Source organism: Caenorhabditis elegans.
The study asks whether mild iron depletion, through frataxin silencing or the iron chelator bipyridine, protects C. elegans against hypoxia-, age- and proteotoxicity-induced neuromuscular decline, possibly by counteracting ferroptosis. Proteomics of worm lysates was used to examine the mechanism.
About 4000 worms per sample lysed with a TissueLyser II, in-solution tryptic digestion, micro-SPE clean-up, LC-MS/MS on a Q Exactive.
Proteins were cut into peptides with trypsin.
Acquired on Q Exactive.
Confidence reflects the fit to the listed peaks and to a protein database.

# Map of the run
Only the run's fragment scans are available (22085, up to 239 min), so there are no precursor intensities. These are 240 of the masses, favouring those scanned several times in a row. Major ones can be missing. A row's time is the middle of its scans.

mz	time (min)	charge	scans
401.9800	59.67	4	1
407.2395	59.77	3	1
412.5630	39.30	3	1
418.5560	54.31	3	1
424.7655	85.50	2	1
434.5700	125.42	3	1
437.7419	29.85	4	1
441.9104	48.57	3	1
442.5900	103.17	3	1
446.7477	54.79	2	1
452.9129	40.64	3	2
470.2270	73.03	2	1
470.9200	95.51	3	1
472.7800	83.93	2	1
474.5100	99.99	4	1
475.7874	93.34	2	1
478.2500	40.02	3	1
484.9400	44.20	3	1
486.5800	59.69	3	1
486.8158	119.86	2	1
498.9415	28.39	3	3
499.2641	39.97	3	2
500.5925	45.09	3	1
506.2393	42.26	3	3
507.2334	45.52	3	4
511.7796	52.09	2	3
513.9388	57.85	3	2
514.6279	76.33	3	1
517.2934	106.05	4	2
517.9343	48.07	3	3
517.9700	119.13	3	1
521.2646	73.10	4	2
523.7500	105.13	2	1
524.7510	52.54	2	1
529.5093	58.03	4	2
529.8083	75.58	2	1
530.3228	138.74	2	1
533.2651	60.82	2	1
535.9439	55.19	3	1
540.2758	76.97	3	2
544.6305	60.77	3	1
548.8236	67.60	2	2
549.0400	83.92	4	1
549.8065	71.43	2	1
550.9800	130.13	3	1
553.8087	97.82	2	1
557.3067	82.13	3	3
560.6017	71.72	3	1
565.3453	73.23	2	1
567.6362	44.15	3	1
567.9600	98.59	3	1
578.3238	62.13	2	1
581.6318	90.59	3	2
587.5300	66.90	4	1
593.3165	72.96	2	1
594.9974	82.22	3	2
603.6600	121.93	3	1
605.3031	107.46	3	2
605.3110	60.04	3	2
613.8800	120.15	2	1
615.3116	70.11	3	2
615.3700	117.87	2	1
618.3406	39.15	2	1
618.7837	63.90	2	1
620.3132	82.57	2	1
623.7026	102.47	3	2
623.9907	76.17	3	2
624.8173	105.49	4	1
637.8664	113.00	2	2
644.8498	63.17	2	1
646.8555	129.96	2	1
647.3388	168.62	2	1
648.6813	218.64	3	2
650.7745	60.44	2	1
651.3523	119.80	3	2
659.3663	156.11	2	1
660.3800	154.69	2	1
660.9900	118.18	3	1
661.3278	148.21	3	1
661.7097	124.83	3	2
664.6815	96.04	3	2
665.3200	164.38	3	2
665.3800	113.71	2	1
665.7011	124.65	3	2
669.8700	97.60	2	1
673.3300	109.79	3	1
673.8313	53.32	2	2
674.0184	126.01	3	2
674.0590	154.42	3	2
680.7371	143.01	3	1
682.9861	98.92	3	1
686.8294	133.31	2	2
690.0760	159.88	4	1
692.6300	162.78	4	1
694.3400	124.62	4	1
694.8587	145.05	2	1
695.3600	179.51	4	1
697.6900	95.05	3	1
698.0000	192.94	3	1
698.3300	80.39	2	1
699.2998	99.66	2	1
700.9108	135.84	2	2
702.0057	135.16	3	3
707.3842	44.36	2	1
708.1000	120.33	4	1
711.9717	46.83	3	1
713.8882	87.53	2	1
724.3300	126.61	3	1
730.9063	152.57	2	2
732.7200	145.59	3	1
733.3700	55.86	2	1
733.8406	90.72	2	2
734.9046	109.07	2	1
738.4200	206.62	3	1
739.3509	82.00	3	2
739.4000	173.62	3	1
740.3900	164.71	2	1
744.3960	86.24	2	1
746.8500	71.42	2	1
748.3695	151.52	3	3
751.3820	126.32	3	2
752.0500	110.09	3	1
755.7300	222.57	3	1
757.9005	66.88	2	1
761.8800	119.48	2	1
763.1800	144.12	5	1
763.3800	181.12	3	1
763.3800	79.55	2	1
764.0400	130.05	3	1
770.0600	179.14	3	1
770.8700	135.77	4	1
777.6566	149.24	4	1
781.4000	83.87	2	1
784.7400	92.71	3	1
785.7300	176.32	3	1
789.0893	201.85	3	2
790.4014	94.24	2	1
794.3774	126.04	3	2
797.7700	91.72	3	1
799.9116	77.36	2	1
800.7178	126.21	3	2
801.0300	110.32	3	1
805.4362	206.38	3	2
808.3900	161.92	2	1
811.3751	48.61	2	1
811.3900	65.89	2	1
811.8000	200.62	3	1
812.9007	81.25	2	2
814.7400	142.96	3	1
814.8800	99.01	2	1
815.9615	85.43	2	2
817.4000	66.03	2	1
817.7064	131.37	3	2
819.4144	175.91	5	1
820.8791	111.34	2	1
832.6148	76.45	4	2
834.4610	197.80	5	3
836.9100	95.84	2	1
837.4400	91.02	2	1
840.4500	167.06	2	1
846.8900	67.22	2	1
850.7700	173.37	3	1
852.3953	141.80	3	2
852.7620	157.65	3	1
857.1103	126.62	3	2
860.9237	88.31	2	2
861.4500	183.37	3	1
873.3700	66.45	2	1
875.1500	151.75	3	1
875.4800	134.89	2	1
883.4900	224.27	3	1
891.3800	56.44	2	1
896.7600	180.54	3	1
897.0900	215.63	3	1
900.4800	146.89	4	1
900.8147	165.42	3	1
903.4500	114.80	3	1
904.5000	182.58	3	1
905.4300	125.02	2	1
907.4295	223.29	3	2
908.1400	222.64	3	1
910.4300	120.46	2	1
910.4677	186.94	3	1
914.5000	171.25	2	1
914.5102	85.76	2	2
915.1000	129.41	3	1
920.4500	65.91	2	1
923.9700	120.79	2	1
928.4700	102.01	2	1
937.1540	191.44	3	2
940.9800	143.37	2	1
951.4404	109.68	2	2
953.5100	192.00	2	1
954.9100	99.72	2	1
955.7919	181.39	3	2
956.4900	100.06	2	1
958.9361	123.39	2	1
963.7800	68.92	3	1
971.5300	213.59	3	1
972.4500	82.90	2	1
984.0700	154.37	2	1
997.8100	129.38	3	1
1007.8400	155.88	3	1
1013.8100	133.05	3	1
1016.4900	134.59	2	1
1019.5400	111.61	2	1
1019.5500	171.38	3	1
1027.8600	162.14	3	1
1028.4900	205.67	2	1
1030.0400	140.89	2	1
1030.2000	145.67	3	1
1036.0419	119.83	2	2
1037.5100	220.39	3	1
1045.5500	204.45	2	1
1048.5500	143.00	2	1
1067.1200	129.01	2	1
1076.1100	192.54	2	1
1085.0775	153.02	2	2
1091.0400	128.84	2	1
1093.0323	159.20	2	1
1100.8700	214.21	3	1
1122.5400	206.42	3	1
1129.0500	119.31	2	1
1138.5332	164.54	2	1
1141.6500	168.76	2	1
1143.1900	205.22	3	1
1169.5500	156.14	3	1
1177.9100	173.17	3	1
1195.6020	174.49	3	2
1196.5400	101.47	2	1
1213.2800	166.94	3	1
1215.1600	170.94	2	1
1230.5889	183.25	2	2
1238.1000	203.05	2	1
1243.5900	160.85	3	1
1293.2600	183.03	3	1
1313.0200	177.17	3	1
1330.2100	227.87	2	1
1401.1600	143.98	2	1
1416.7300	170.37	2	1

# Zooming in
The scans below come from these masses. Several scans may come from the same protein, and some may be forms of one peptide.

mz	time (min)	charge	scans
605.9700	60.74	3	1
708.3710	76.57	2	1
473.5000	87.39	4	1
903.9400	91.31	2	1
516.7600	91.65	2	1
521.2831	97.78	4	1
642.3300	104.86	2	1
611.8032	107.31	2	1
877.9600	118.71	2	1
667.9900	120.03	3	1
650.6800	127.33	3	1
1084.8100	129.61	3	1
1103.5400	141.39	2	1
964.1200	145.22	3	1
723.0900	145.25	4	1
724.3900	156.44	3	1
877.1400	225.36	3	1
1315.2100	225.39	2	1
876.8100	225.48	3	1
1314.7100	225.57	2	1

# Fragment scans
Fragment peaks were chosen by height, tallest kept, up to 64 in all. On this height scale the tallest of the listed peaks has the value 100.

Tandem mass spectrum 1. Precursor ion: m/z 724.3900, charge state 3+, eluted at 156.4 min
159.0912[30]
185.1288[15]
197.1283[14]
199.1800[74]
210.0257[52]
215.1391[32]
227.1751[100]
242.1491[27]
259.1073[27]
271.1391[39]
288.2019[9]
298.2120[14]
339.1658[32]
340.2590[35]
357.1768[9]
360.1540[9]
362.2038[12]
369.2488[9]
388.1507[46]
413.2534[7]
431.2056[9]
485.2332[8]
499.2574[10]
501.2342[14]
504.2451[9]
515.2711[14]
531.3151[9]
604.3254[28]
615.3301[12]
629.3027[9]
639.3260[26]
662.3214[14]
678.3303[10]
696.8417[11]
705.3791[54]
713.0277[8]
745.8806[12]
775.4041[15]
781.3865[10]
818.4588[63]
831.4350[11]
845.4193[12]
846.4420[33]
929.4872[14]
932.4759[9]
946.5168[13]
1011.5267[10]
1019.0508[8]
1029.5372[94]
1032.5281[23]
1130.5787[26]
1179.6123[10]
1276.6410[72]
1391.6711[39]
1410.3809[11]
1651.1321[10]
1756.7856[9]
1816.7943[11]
Top candidate: ILLAAGAAVDPFWALYSQHK - 99%
Fragment annotation: b2 at 227.18 | y19²⁺ at 1029.54 | a2 at 199.18 | y10 at 1276.64 | y11 at 1391.67 | int(AAGA) at 271.14 | b3 at 340.26 | y7 at 846.44 | W immonium at 159.09 | int(AAV) at 242.15 | y8 at 1032.53 | int(LA) at 185.13 | y6 at 775.40 | y5 at 662.32 | int(LLA) at 298.21 | int(PFWAL) at 615.33 | y12²⁺ at 745.88 | y15²⁺ at 845.42 | y4 at 499.26 | y13²⁺ at 781.39 | int(LLAA) at 369.25 | int(AAVD) at 357.18 | int(DPF) at 360.15 | int(PFW) at 431.21

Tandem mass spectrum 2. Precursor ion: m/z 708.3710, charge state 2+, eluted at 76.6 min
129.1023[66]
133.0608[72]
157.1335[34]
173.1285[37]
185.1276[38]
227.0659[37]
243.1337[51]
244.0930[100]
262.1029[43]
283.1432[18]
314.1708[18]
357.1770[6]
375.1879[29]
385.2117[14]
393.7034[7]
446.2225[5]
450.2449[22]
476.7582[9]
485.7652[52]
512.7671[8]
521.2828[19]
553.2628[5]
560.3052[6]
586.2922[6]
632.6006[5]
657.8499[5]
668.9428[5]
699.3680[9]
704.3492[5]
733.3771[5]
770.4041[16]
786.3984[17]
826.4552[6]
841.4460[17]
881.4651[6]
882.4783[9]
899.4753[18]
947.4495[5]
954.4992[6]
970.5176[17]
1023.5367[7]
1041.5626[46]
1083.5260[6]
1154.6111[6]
Top candidate: TVKEQEALAALEN - 99%
Fragment annotation: y2-H2O at 244.09 | y1 at 133.06 | b9²⁺ at 485.77 | int(LE) at 243.13 | b10 at 1041.56 | y2 at 262.10 | int(AL) at 185.13 | a2 at 173.13 | int(AL-CO) at 157.13 | y3 at 375.19 | b8²⁺ at 450.24 | b10²⁺ at 521.28 | b8 at 899.48 | int(EAL) at 314.17 | b7 at 786.40 | b9 at 970.52 | parent-H2O²⁺ at 699.37 | b9-H2O²⁺ at 476.76 | b10-NH3²⁺ at 512.77 | b7²⁺ at 393.70 | b10-H2O at 1023.54 | b8-H2O at 881.47 | y3-H2O at 357.18 | y4 at 446.22 | y12²⁺ at 657.85

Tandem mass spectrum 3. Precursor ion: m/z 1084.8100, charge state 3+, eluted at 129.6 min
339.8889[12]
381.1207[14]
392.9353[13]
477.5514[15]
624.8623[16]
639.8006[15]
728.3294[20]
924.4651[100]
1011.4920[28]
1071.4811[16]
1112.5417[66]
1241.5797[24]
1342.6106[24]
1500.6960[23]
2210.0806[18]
Top candidate: LVQDMHMTDMQVC[Carbamidomethyl]YGTTETSPVSFMSTR - 90%
Fragment annotation: y8 at 924.47 | y10 at 1112.54 | y9 at 1011.49 | y11 at 1241.58 | y12 at 1342.61 | y14 at 1500.70 | y6 at 728.33 | b9 at 1071.48 | int(C[Carbamidomethyl]YG) at 381.12

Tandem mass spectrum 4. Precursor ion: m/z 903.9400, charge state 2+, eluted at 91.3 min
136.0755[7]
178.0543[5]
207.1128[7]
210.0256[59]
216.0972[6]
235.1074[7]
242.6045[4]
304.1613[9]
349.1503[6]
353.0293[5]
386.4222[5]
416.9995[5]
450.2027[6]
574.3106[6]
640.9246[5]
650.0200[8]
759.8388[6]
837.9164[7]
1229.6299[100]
Top candidate: AYNTQPETASGIWNVR - 90%
Fragment annotation: y11 at 1229.63 | a2 at 207.11 | Y immonium at 136.08 | b2 at 235.11 | b4 at 450.20 | int(NT) at 216.10 | y4 at 574.31 | b3 at 349.15

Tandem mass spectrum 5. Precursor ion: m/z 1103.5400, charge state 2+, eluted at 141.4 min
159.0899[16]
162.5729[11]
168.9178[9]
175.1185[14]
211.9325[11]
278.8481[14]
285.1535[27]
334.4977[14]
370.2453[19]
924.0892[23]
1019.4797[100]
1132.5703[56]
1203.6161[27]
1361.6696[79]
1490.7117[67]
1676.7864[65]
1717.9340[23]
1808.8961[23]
Top candidate: VQGLMWEGTAISNAEWTGVR selected as M+1 - 90%
Fragment annotation: y9 at 1019.48 | y13 at 1361.67 | y14 at 1490.71 | y15 at 1676.79 | y10 at 1132.57 | y11 at 1203.62 | b3 at 285.15 | W immonium at 159.09 | y1 at 175.12

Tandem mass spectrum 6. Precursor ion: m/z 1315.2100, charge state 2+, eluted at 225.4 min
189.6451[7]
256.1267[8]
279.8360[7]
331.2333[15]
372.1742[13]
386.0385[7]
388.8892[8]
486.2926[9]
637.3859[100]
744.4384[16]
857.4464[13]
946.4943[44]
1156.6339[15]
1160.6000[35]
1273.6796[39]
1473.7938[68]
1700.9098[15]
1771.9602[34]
Top candidate: VSSLVEEIANLSLLDVSDLNWALK selected as M+1 - 90%
Fragment annotation: y13 at 1473.79 | y8 at 946.49 | y11 at 1273.68 | y10 at 1160.60 | y16 at 1771.96 | y6 at 744.44 | y3 at 331.23 | y15 at 1700.91 | int(EEI) at 372.17 | b5 at 486.29 | b3-H2O at 256.13

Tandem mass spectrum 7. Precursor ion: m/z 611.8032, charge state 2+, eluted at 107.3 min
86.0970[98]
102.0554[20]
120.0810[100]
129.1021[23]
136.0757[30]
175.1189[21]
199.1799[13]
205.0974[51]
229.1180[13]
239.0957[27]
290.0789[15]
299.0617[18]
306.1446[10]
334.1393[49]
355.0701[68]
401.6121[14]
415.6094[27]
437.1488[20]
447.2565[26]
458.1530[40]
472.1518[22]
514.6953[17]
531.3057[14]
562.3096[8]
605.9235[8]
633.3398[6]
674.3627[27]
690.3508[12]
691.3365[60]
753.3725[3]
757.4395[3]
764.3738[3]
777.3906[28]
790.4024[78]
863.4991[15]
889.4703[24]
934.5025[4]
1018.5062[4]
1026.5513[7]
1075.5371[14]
Top candidate: FGEVVC[Carbamidomethyl]AWVR - 99%
Fragment annotation: F immonium at 120.08 | y6 at 790.40 | y5 at 691.34 | b2 at 205.10 | b3 at 334.14 | y7 at 889.47 | y1 at 175.12 | E immonium at 102.06 | y4 at 531.31 | y9 at 1075.54 | int(EV) at 229.12 | a3 at 306.14 | y8 at 1018.51

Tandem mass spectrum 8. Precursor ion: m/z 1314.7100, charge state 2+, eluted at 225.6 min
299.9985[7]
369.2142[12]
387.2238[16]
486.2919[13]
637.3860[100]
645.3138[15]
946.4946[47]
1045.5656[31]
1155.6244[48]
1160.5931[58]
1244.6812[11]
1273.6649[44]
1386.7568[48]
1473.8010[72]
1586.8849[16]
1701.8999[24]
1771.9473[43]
Top candidate: VSSLVEEIANLSLLDVSDLNWALK - 90%
Fragment annotation: y13 at 1473.80 | y10 at 1160.59 | b11 at 1155.62 | y12 at 1386.76 | y8 at 946.49 | y11 at 1273.66 | y16 at 1771.95 | y9 at 1045.57 | b4 at 387.22 | y14 at 1586.88 | b5 at 486.29 | b4-H2O at 369.21

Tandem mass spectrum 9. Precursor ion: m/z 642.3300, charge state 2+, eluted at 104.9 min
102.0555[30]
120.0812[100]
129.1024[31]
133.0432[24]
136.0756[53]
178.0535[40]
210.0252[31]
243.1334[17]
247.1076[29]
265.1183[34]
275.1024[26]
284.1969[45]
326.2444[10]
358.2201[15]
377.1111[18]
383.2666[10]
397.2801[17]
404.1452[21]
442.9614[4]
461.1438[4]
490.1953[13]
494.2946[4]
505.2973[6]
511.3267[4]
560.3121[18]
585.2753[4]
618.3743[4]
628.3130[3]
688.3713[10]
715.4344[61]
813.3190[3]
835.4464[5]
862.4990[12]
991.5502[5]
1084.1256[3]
Top candidate: EYEFPLTVTGK - 99%
Fragment annotation: F immonium at 120.08 | y7 at 715.43 | Y immonium at 136.08 | a2 at 265.12 | y1-H2O at 129.10 | a1 at 102.06 | b2-H2O at 275.10 | b3-H2O at 404.15 | y7²⁺ at 358.22 | y8 at 862.50 | y5 at 505.30 | y9 at 991.55 | y6 at 618.37

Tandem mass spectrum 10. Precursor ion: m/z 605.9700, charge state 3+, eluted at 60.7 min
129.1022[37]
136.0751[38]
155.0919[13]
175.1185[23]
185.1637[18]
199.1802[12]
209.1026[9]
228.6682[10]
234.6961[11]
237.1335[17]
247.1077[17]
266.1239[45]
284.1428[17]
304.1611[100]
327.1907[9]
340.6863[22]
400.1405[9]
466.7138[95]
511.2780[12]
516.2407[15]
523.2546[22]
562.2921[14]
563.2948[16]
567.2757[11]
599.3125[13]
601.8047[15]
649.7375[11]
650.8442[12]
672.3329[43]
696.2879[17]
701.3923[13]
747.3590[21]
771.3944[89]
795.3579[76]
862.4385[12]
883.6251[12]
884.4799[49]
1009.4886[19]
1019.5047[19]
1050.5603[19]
Top candidate: HQSVEDVHIVGVPDER - 99%
Fragment annotation: y2 at 304.16 | b8²⁺ at 466.71 | y7 at 771.39 | b7 at 795.36 | y8 at 884.48 | b2 at 266.12 | y6 at 672.33 | y1 at 175.12 | b9²⁺ at 523.25 | int(VH) at 237.13 | b6 at 696.29 | y4 at 516.24 | y9²⁺ at 511.28

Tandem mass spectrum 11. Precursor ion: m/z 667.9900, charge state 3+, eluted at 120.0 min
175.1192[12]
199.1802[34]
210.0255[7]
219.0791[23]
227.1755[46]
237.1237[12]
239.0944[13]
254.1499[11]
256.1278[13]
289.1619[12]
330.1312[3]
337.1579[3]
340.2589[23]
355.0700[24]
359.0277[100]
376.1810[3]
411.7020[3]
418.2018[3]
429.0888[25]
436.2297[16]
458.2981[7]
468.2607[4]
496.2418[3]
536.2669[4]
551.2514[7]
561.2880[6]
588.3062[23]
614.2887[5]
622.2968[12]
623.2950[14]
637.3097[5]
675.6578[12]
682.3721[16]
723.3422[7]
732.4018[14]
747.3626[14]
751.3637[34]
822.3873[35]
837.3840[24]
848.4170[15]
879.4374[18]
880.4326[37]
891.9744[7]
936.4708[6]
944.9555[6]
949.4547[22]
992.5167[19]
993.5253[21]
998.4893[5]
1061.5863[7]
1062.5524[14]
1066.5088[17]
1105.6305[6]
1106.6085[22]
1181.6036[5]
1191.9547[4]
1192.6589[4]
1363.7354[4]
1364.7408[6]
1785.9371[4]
Top candidate: [Acetyl]-MLAHQQAPFVNTADFNR - 99%
Fragment annotation: b7 at 822.39 | b6 at 751.36 | y7 at 837.38 | b9 at 1066.51 | y3 at 436.23 | b15-H2O²⁺ at 848.42 | b5 at 623.30 | y5 at 622.30 | y2 at 289.16 | y1 at 175.12 | y6 at 723.34 | y4 at 551.25 | y8 at 936.47 | b7²⁺ at 411.70 | b6²⁺ at 376.18

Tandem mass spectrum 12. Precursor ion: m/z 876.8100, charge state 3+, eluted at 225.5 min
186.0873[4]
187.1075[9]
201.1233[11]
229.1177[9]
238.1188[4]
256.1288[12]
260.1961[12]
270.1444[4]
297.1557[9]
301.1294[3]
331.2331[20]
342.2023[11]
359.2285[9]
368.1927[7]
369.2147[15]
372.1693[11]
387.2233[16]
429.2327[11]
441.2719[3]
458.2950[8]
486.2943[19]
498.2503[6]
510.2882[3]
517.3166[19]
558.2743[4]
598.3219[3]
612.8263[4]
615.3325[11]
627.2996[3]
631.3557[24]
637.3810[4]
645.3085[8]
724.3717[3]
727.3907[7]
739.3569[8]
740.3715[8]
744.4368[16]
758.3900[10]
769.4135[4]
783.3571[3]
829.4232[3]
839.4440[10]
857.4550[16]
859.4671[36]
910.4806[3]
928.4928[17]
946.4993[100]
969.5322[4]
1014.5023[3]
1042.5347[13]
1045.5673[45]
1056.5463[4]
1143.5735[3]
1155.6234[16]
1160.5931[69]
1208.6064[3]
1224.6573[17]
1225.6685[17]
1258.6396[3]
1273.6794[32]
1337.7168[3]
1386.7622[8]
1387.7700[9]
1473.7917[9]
The same neutral mass as scan 8, at another charge and at about the same time. The peaks in common include scan 8's b5, b11, y8, y9, y10, y11, y12 and y13.
Top candidate: VSSLVEEIANLSLLDVSDLNWALK - 99%
Fragment annotation: y8 at 946.50 | y10 at 1160.59 | y9 at 1045.57 | y7 at 859.47 | y11 at 1273.68 | y5 at 631.36 | y3 at 331.23 | y4 at 517.32 | b5 at 486.29 | b9 at 928.49 | b11 at 1155.62 | b4 at 387.22 | b8 at 857.46 | y6 at 744.44 | b4-H2O at 369.21 | b10 at 1042.53 | y2 at 260.20 | b3-H2O at 256.13 | int(SL) at 201.12 | int(SLVE) at 429.23 | b6 at 615.33 | int(NWA) at 372.17 | int(LVE) at 342.20 | b8-H2O at 839.44 | y13 at 1473.79 | int(VE) at 229.12 | a4 at 359.23 | y12 13C at 1387.77 | b2 at 187.11 | a5 at 458.30 | y12 at 1386.76 | int(AN) at 186.09 | b9-H2O at 910.48 | y10-NH3 at 1143.57 | int(NW) at 301.13 | int(LLDV) at 441.27

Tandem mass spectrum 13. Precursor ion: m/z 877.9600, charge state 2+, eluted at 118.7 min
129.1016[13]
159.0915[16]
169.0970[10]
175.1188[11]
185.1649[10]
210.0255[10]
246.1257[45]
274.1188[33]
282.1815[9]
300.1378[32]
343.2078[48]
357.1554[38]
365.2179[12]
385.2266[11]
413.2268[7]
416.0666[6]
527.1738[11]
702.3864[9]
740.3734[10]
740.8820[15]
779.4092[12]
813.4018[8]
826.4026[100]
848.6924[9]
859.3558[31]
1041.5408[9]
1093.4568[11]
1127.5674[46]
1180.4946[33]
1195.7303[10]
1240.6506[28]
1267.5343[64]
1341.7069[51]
Top candidate: no reliable match

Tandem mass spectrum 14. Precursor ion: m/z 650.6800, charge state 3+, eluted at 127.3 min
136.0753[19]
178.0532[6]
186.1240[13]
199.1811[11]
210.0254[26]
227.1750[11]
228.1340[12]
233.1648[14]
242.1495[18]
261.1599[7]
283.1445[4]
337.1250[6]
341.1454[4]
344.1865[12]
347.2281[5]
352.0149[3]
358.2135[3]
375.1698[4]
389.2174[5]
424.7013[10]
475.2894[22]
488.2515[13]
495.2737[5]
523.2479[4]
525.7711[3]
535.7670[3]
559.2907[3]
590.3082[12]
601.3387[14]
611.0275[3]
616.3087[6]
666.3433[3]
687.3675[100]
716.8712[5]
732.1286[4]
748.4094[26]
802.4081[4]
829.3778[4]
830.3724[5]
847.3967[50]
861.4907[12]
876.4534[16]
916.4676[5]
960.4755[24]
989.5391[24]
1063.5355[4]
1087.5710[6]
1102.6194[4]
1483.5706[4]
Top candidate: unassigned

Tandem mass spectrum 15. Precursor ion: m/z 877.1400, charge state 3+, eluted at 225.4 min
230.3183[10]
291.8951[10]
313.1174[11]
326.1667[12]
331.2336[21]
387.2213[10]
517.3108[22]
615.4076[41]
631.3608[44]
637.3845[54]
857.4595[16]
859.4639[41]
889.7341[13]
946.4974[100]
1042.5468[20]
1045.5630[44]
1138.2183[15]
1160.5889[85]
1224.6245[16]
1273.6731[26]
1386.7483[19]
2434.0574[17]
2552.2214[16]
Top candidate: VSSLVEEIANLSLLDVSDLNWALK selected as M+1 - 95%
Fragment annotation: y8 at 946.50 | y10 at 1160.59 | y5 at 631.36 | y9 at 1045.56 | y7 at 859.46 | y11 at 1273.67 | y4 at 517.31 | y3 at 331.23 | b10 at 1042.55 | y12 at 1386.75 | b8 at 857.46 | b4 at 387.22

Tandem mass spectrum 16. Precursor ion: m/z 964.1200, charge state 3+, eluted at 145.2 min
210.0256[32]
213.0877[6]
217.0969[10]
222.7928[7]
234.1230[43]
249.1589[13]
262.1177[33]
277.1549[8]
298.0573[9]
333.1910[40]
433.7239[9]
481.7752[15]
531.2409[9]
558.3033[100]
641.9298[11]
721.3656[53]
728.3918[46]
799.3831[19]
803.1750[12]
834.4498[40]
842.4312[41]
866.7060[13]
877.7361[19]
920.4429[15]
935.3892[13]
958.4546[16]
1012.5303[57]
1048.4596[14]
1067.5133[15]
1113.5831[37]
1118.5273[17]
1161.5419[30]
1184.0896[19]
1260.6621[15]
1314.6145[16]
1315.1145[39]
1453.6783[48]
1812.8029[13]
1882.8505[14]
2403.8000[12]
Top candidate: NFTC[Carbamidomethyl]FQHLIMFDEEDKIYPGAWK selected as M+1 - 99%
Fragment annotation: y5 at 558.30 | y6 at 721.37 | a2 at 234.12 | y7 at 834.45 | y2 at 333.19 | y21²⁺ 13C at 1315.11 | b2 at 262.12 | b9 at 1161.54 | y13²⁺ at 799.38 | y19²⁺ at 1184.09 | y21²⁺ at 1314.61 | y8²⁺ at 481.78 | b8 at 1048.46 | b7 at 935.39 | int(IY-CO) at 249.16 | int(IY) at 277.15

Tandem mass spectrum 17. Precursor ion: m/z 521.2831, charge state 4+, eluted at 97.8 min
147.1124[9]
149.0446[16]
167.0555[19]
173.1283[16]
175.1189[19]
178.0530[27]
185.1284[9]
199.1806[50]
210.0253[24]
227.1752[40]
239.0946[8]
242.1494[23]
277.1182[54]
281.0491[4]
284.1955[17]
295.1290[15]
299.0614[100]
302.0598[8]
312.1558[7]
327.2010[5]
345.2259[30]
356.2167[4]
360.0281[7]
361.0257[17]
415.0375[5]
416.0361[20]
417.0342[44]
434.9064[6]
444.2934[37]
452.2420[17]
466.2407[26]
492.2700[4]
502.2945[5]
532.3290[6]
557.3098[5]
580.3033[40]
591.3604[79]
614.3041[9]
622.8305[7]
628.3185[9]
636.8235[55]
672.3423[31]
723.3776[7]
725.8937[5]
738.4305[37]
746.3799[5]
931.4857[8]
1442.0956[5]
Top candidate: GATLTHHNVLNNAFFVGLR selected as M+1 - 90%
Fragment annotation: y5 at 591.36 | b12²⁺ at 636.82 | y15³⁺ at 580.30 | y4 at 444.29 | y6 at 738.43 | b13²⁺ at 672.34 | y3 at 345.23 | b9²⁺ at 466.24 | y1 at 175.12 | b12-NH3²⁺ at 628.32 | b9 at 931.49 | int(NVL) at 327.20

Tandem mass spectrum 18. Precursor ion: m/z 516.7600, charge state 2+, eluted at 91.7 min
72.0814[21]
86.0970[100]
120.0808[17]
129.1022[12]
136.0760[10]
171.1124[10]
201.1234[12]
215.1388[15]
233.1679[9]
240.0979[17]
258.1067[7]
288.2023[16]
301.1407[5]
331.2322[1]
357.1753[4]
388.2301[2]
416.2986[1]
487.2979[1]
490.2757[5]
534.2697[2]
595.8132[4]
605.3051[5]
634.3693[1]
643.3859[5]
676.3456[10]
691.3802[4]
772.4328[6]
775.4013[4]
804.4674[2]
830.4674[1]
Top candidate: [Acetyl]-SQVAAMDLR - 99%
Fragment annotation: L/I immonium at 86.10 | V immonium at 72.08 | b2-H2O at 240.10 | y2 at 288.20 | int(VA) at 171.11 | y6 at 676.35 | b2 at 258.11 | y5 at 605.31 | b3 at 357.18 | y7 at 775.40 | y4 at 534.27

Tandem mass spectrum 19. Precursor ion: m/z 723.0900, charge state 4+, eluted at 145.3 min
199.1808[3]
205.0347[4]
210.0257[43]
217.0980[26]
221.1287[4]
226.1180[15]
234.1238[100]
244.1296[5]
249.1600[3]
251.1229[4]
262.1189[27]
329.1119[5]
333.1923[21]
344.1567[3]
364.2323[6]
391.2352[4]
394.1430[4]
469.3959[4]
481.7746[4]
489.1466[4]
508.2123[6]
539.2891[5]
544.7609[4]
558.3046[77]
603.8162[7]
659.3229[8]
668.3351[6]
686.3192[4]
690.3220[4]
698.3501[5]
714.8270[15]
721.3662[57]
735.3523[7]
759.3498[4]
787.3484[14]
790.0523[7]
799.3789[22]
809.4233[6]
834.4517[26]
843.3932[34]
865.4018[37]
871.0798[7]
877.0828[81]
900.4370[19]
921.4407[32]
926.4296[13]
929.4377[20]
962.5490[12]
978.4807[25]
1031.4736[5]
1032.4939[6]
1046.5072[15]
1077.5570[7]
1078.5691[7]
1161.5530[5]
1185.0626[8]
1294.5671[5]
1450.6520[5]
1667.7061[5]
Top candidate: NFTC[Carbamidomethyl]FQHLIMFDEEDKIYPGAWK - 99%
Fragment annotation: a2 at 234.12 | y5 at 558.30 | y6 at 721.37 | y15²⁺ at 921.44 | b2 at 262.12 | y7 at 834.45 | y13²⁺ at 799.38 | y2 at 333.19 | y17²⁺ at 1046.51 | int(PGA) at 226.12 | y8 at 962.55 | y11-H2O²⁺ at 659.32 | y10²⁺ at 603.82 | y11²⁺ at 668.34 | int(HLI) at 364.23 | b9 at 1161.55 | y9²⁺ at 539.29 | int(DK) at 244.13 | y8²⁺ at 481.77 | int(DEED) at 489.15 | int(MFD) at 394.14

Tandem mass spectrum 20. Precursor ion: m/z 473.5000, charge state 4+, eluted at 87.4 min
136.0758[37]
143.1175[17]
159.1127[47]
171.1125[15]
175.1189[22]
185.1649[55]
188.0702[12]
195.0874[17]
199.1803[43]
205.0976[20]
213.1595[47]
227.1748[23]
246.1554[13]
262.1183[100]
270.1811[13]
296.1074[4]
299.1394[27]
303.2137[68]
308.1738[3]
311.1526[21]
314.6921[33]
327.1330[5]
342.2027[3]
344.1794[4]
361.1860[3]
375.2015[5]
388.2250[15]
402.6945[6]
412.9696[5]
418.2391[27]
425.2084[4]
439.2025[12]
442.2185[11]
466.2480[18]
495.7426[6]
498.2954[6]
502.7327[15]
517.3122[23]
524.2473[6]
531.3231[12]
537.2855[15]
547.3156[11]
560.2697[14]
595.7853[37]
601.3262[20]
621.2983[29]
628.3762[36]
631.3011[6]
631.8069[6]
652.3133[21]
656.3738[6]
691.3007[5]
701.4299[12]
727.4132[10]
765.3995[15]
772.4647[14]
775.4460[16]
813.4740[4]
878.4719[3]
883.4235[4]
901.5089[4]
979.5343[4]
Top candidate: SVGHIMDHLEAAIVDKR - 99%
Fragment annotation: y2 at 303.21 | a2 at 159.11 | b11²⁺ at 595.79 | y3 at 418.24 | y4 at 517.31 | y1 at 175.12 | b10²⁺ at 560.27 | y7 at 772.46 | b8²⁺ at 439.20 | y6 at 701.43 | b12²⁺ 13C at 631.81 | b12²⁺ at 631.30 | b9²⁺ at 495.74 | y8 at 901.51 | int(GHI) at 308.17

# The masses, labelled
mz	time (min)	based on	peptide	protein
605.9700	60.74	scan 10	HQSVEDVHIVGVPDER	acs-1
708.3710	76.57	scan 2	TVKEQEALAALEN	asg-2
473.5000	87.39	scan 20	SVGHIMDHLEAAIVDKR	acs-1
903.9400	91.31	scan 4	AYNTQPETASGIWNVR	suox-1
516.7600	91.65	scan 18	[Acetyl]-SQVAAMDLR	acs-1
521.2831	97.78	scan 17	GATLTHHNVLNNAFFVGLR selected as M+1	acs-1
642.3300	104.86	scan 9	EYEFPLTVTGK	acs-1
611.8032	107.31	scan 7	FGEVVC[Carbamidomethyl]AWVR	acs-1
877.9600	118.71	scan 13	unlabelled	-
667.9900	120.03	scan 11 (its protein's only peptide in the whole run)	[Acetyl]-MLAHQQAPFVNTADFNR	ZM domain-containing protein (Q2HQL8) (rests on one peptide)
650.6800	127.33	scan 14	unlabelled	-
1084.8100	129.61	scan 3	LVQDMHMTDMQVC[Carbamidomethyl]YGTTETSPVSFMSTR	acs-1
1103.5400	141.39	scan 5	VQGLMWEGTAISNAEWTGVR selected as M+1	suox-1
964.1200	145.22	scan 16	NFTC[Carbamidomethyl]FQHLIMFDEEDKIYPGAWK selected as M+1	acs-1
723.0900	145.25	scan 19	NFTC[Carbamidomethyl]FQHLIMFDEEDKIYPGAWK	acs-1
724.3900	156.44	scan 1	ILLAAGAAVDPFWALYSQHK	suox-1
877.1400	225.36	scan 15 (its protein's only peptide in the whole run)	VSSLVEEIANLSLLDVSDLNWALK selected as M+1	mrpl-12 (rests on one peptide)
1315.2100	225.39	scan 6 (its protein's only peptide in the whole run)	VSSLVEEIANLSLLDVSDLNWALK selected as M+1	mrpl-12 (rests on one peptide)
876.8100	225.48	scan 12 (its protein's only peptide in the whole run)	VSSLVEEIANLSLLDVSDLNWALK	mrpl-12 (rests on one peptide)
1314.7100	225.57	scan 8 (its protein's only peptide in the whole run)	VSSLVEEIANLSLLDVSDLNWALK	mrpl-12 (rests on one peptide)

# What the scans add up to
- Scans 1, 4 and 5: 3 peptides of sulfite oxidase (suox-1, Q9XTQ8). These scans cover residues 121-140, 271-290 and 510-525 of its 541 residues.
- Scans 3, 7, 9, 10, 16, 17, 18, 19 and 20: 8 peptides of Medium-chain acyl-CoA ligase ACSF2, mitochondrial (acs-1, Q9UAV8). These scans cover residues 2-10, 205-227, 270-288, 390-417, 427-443, 526-551 and 587-597 of its 623 residues.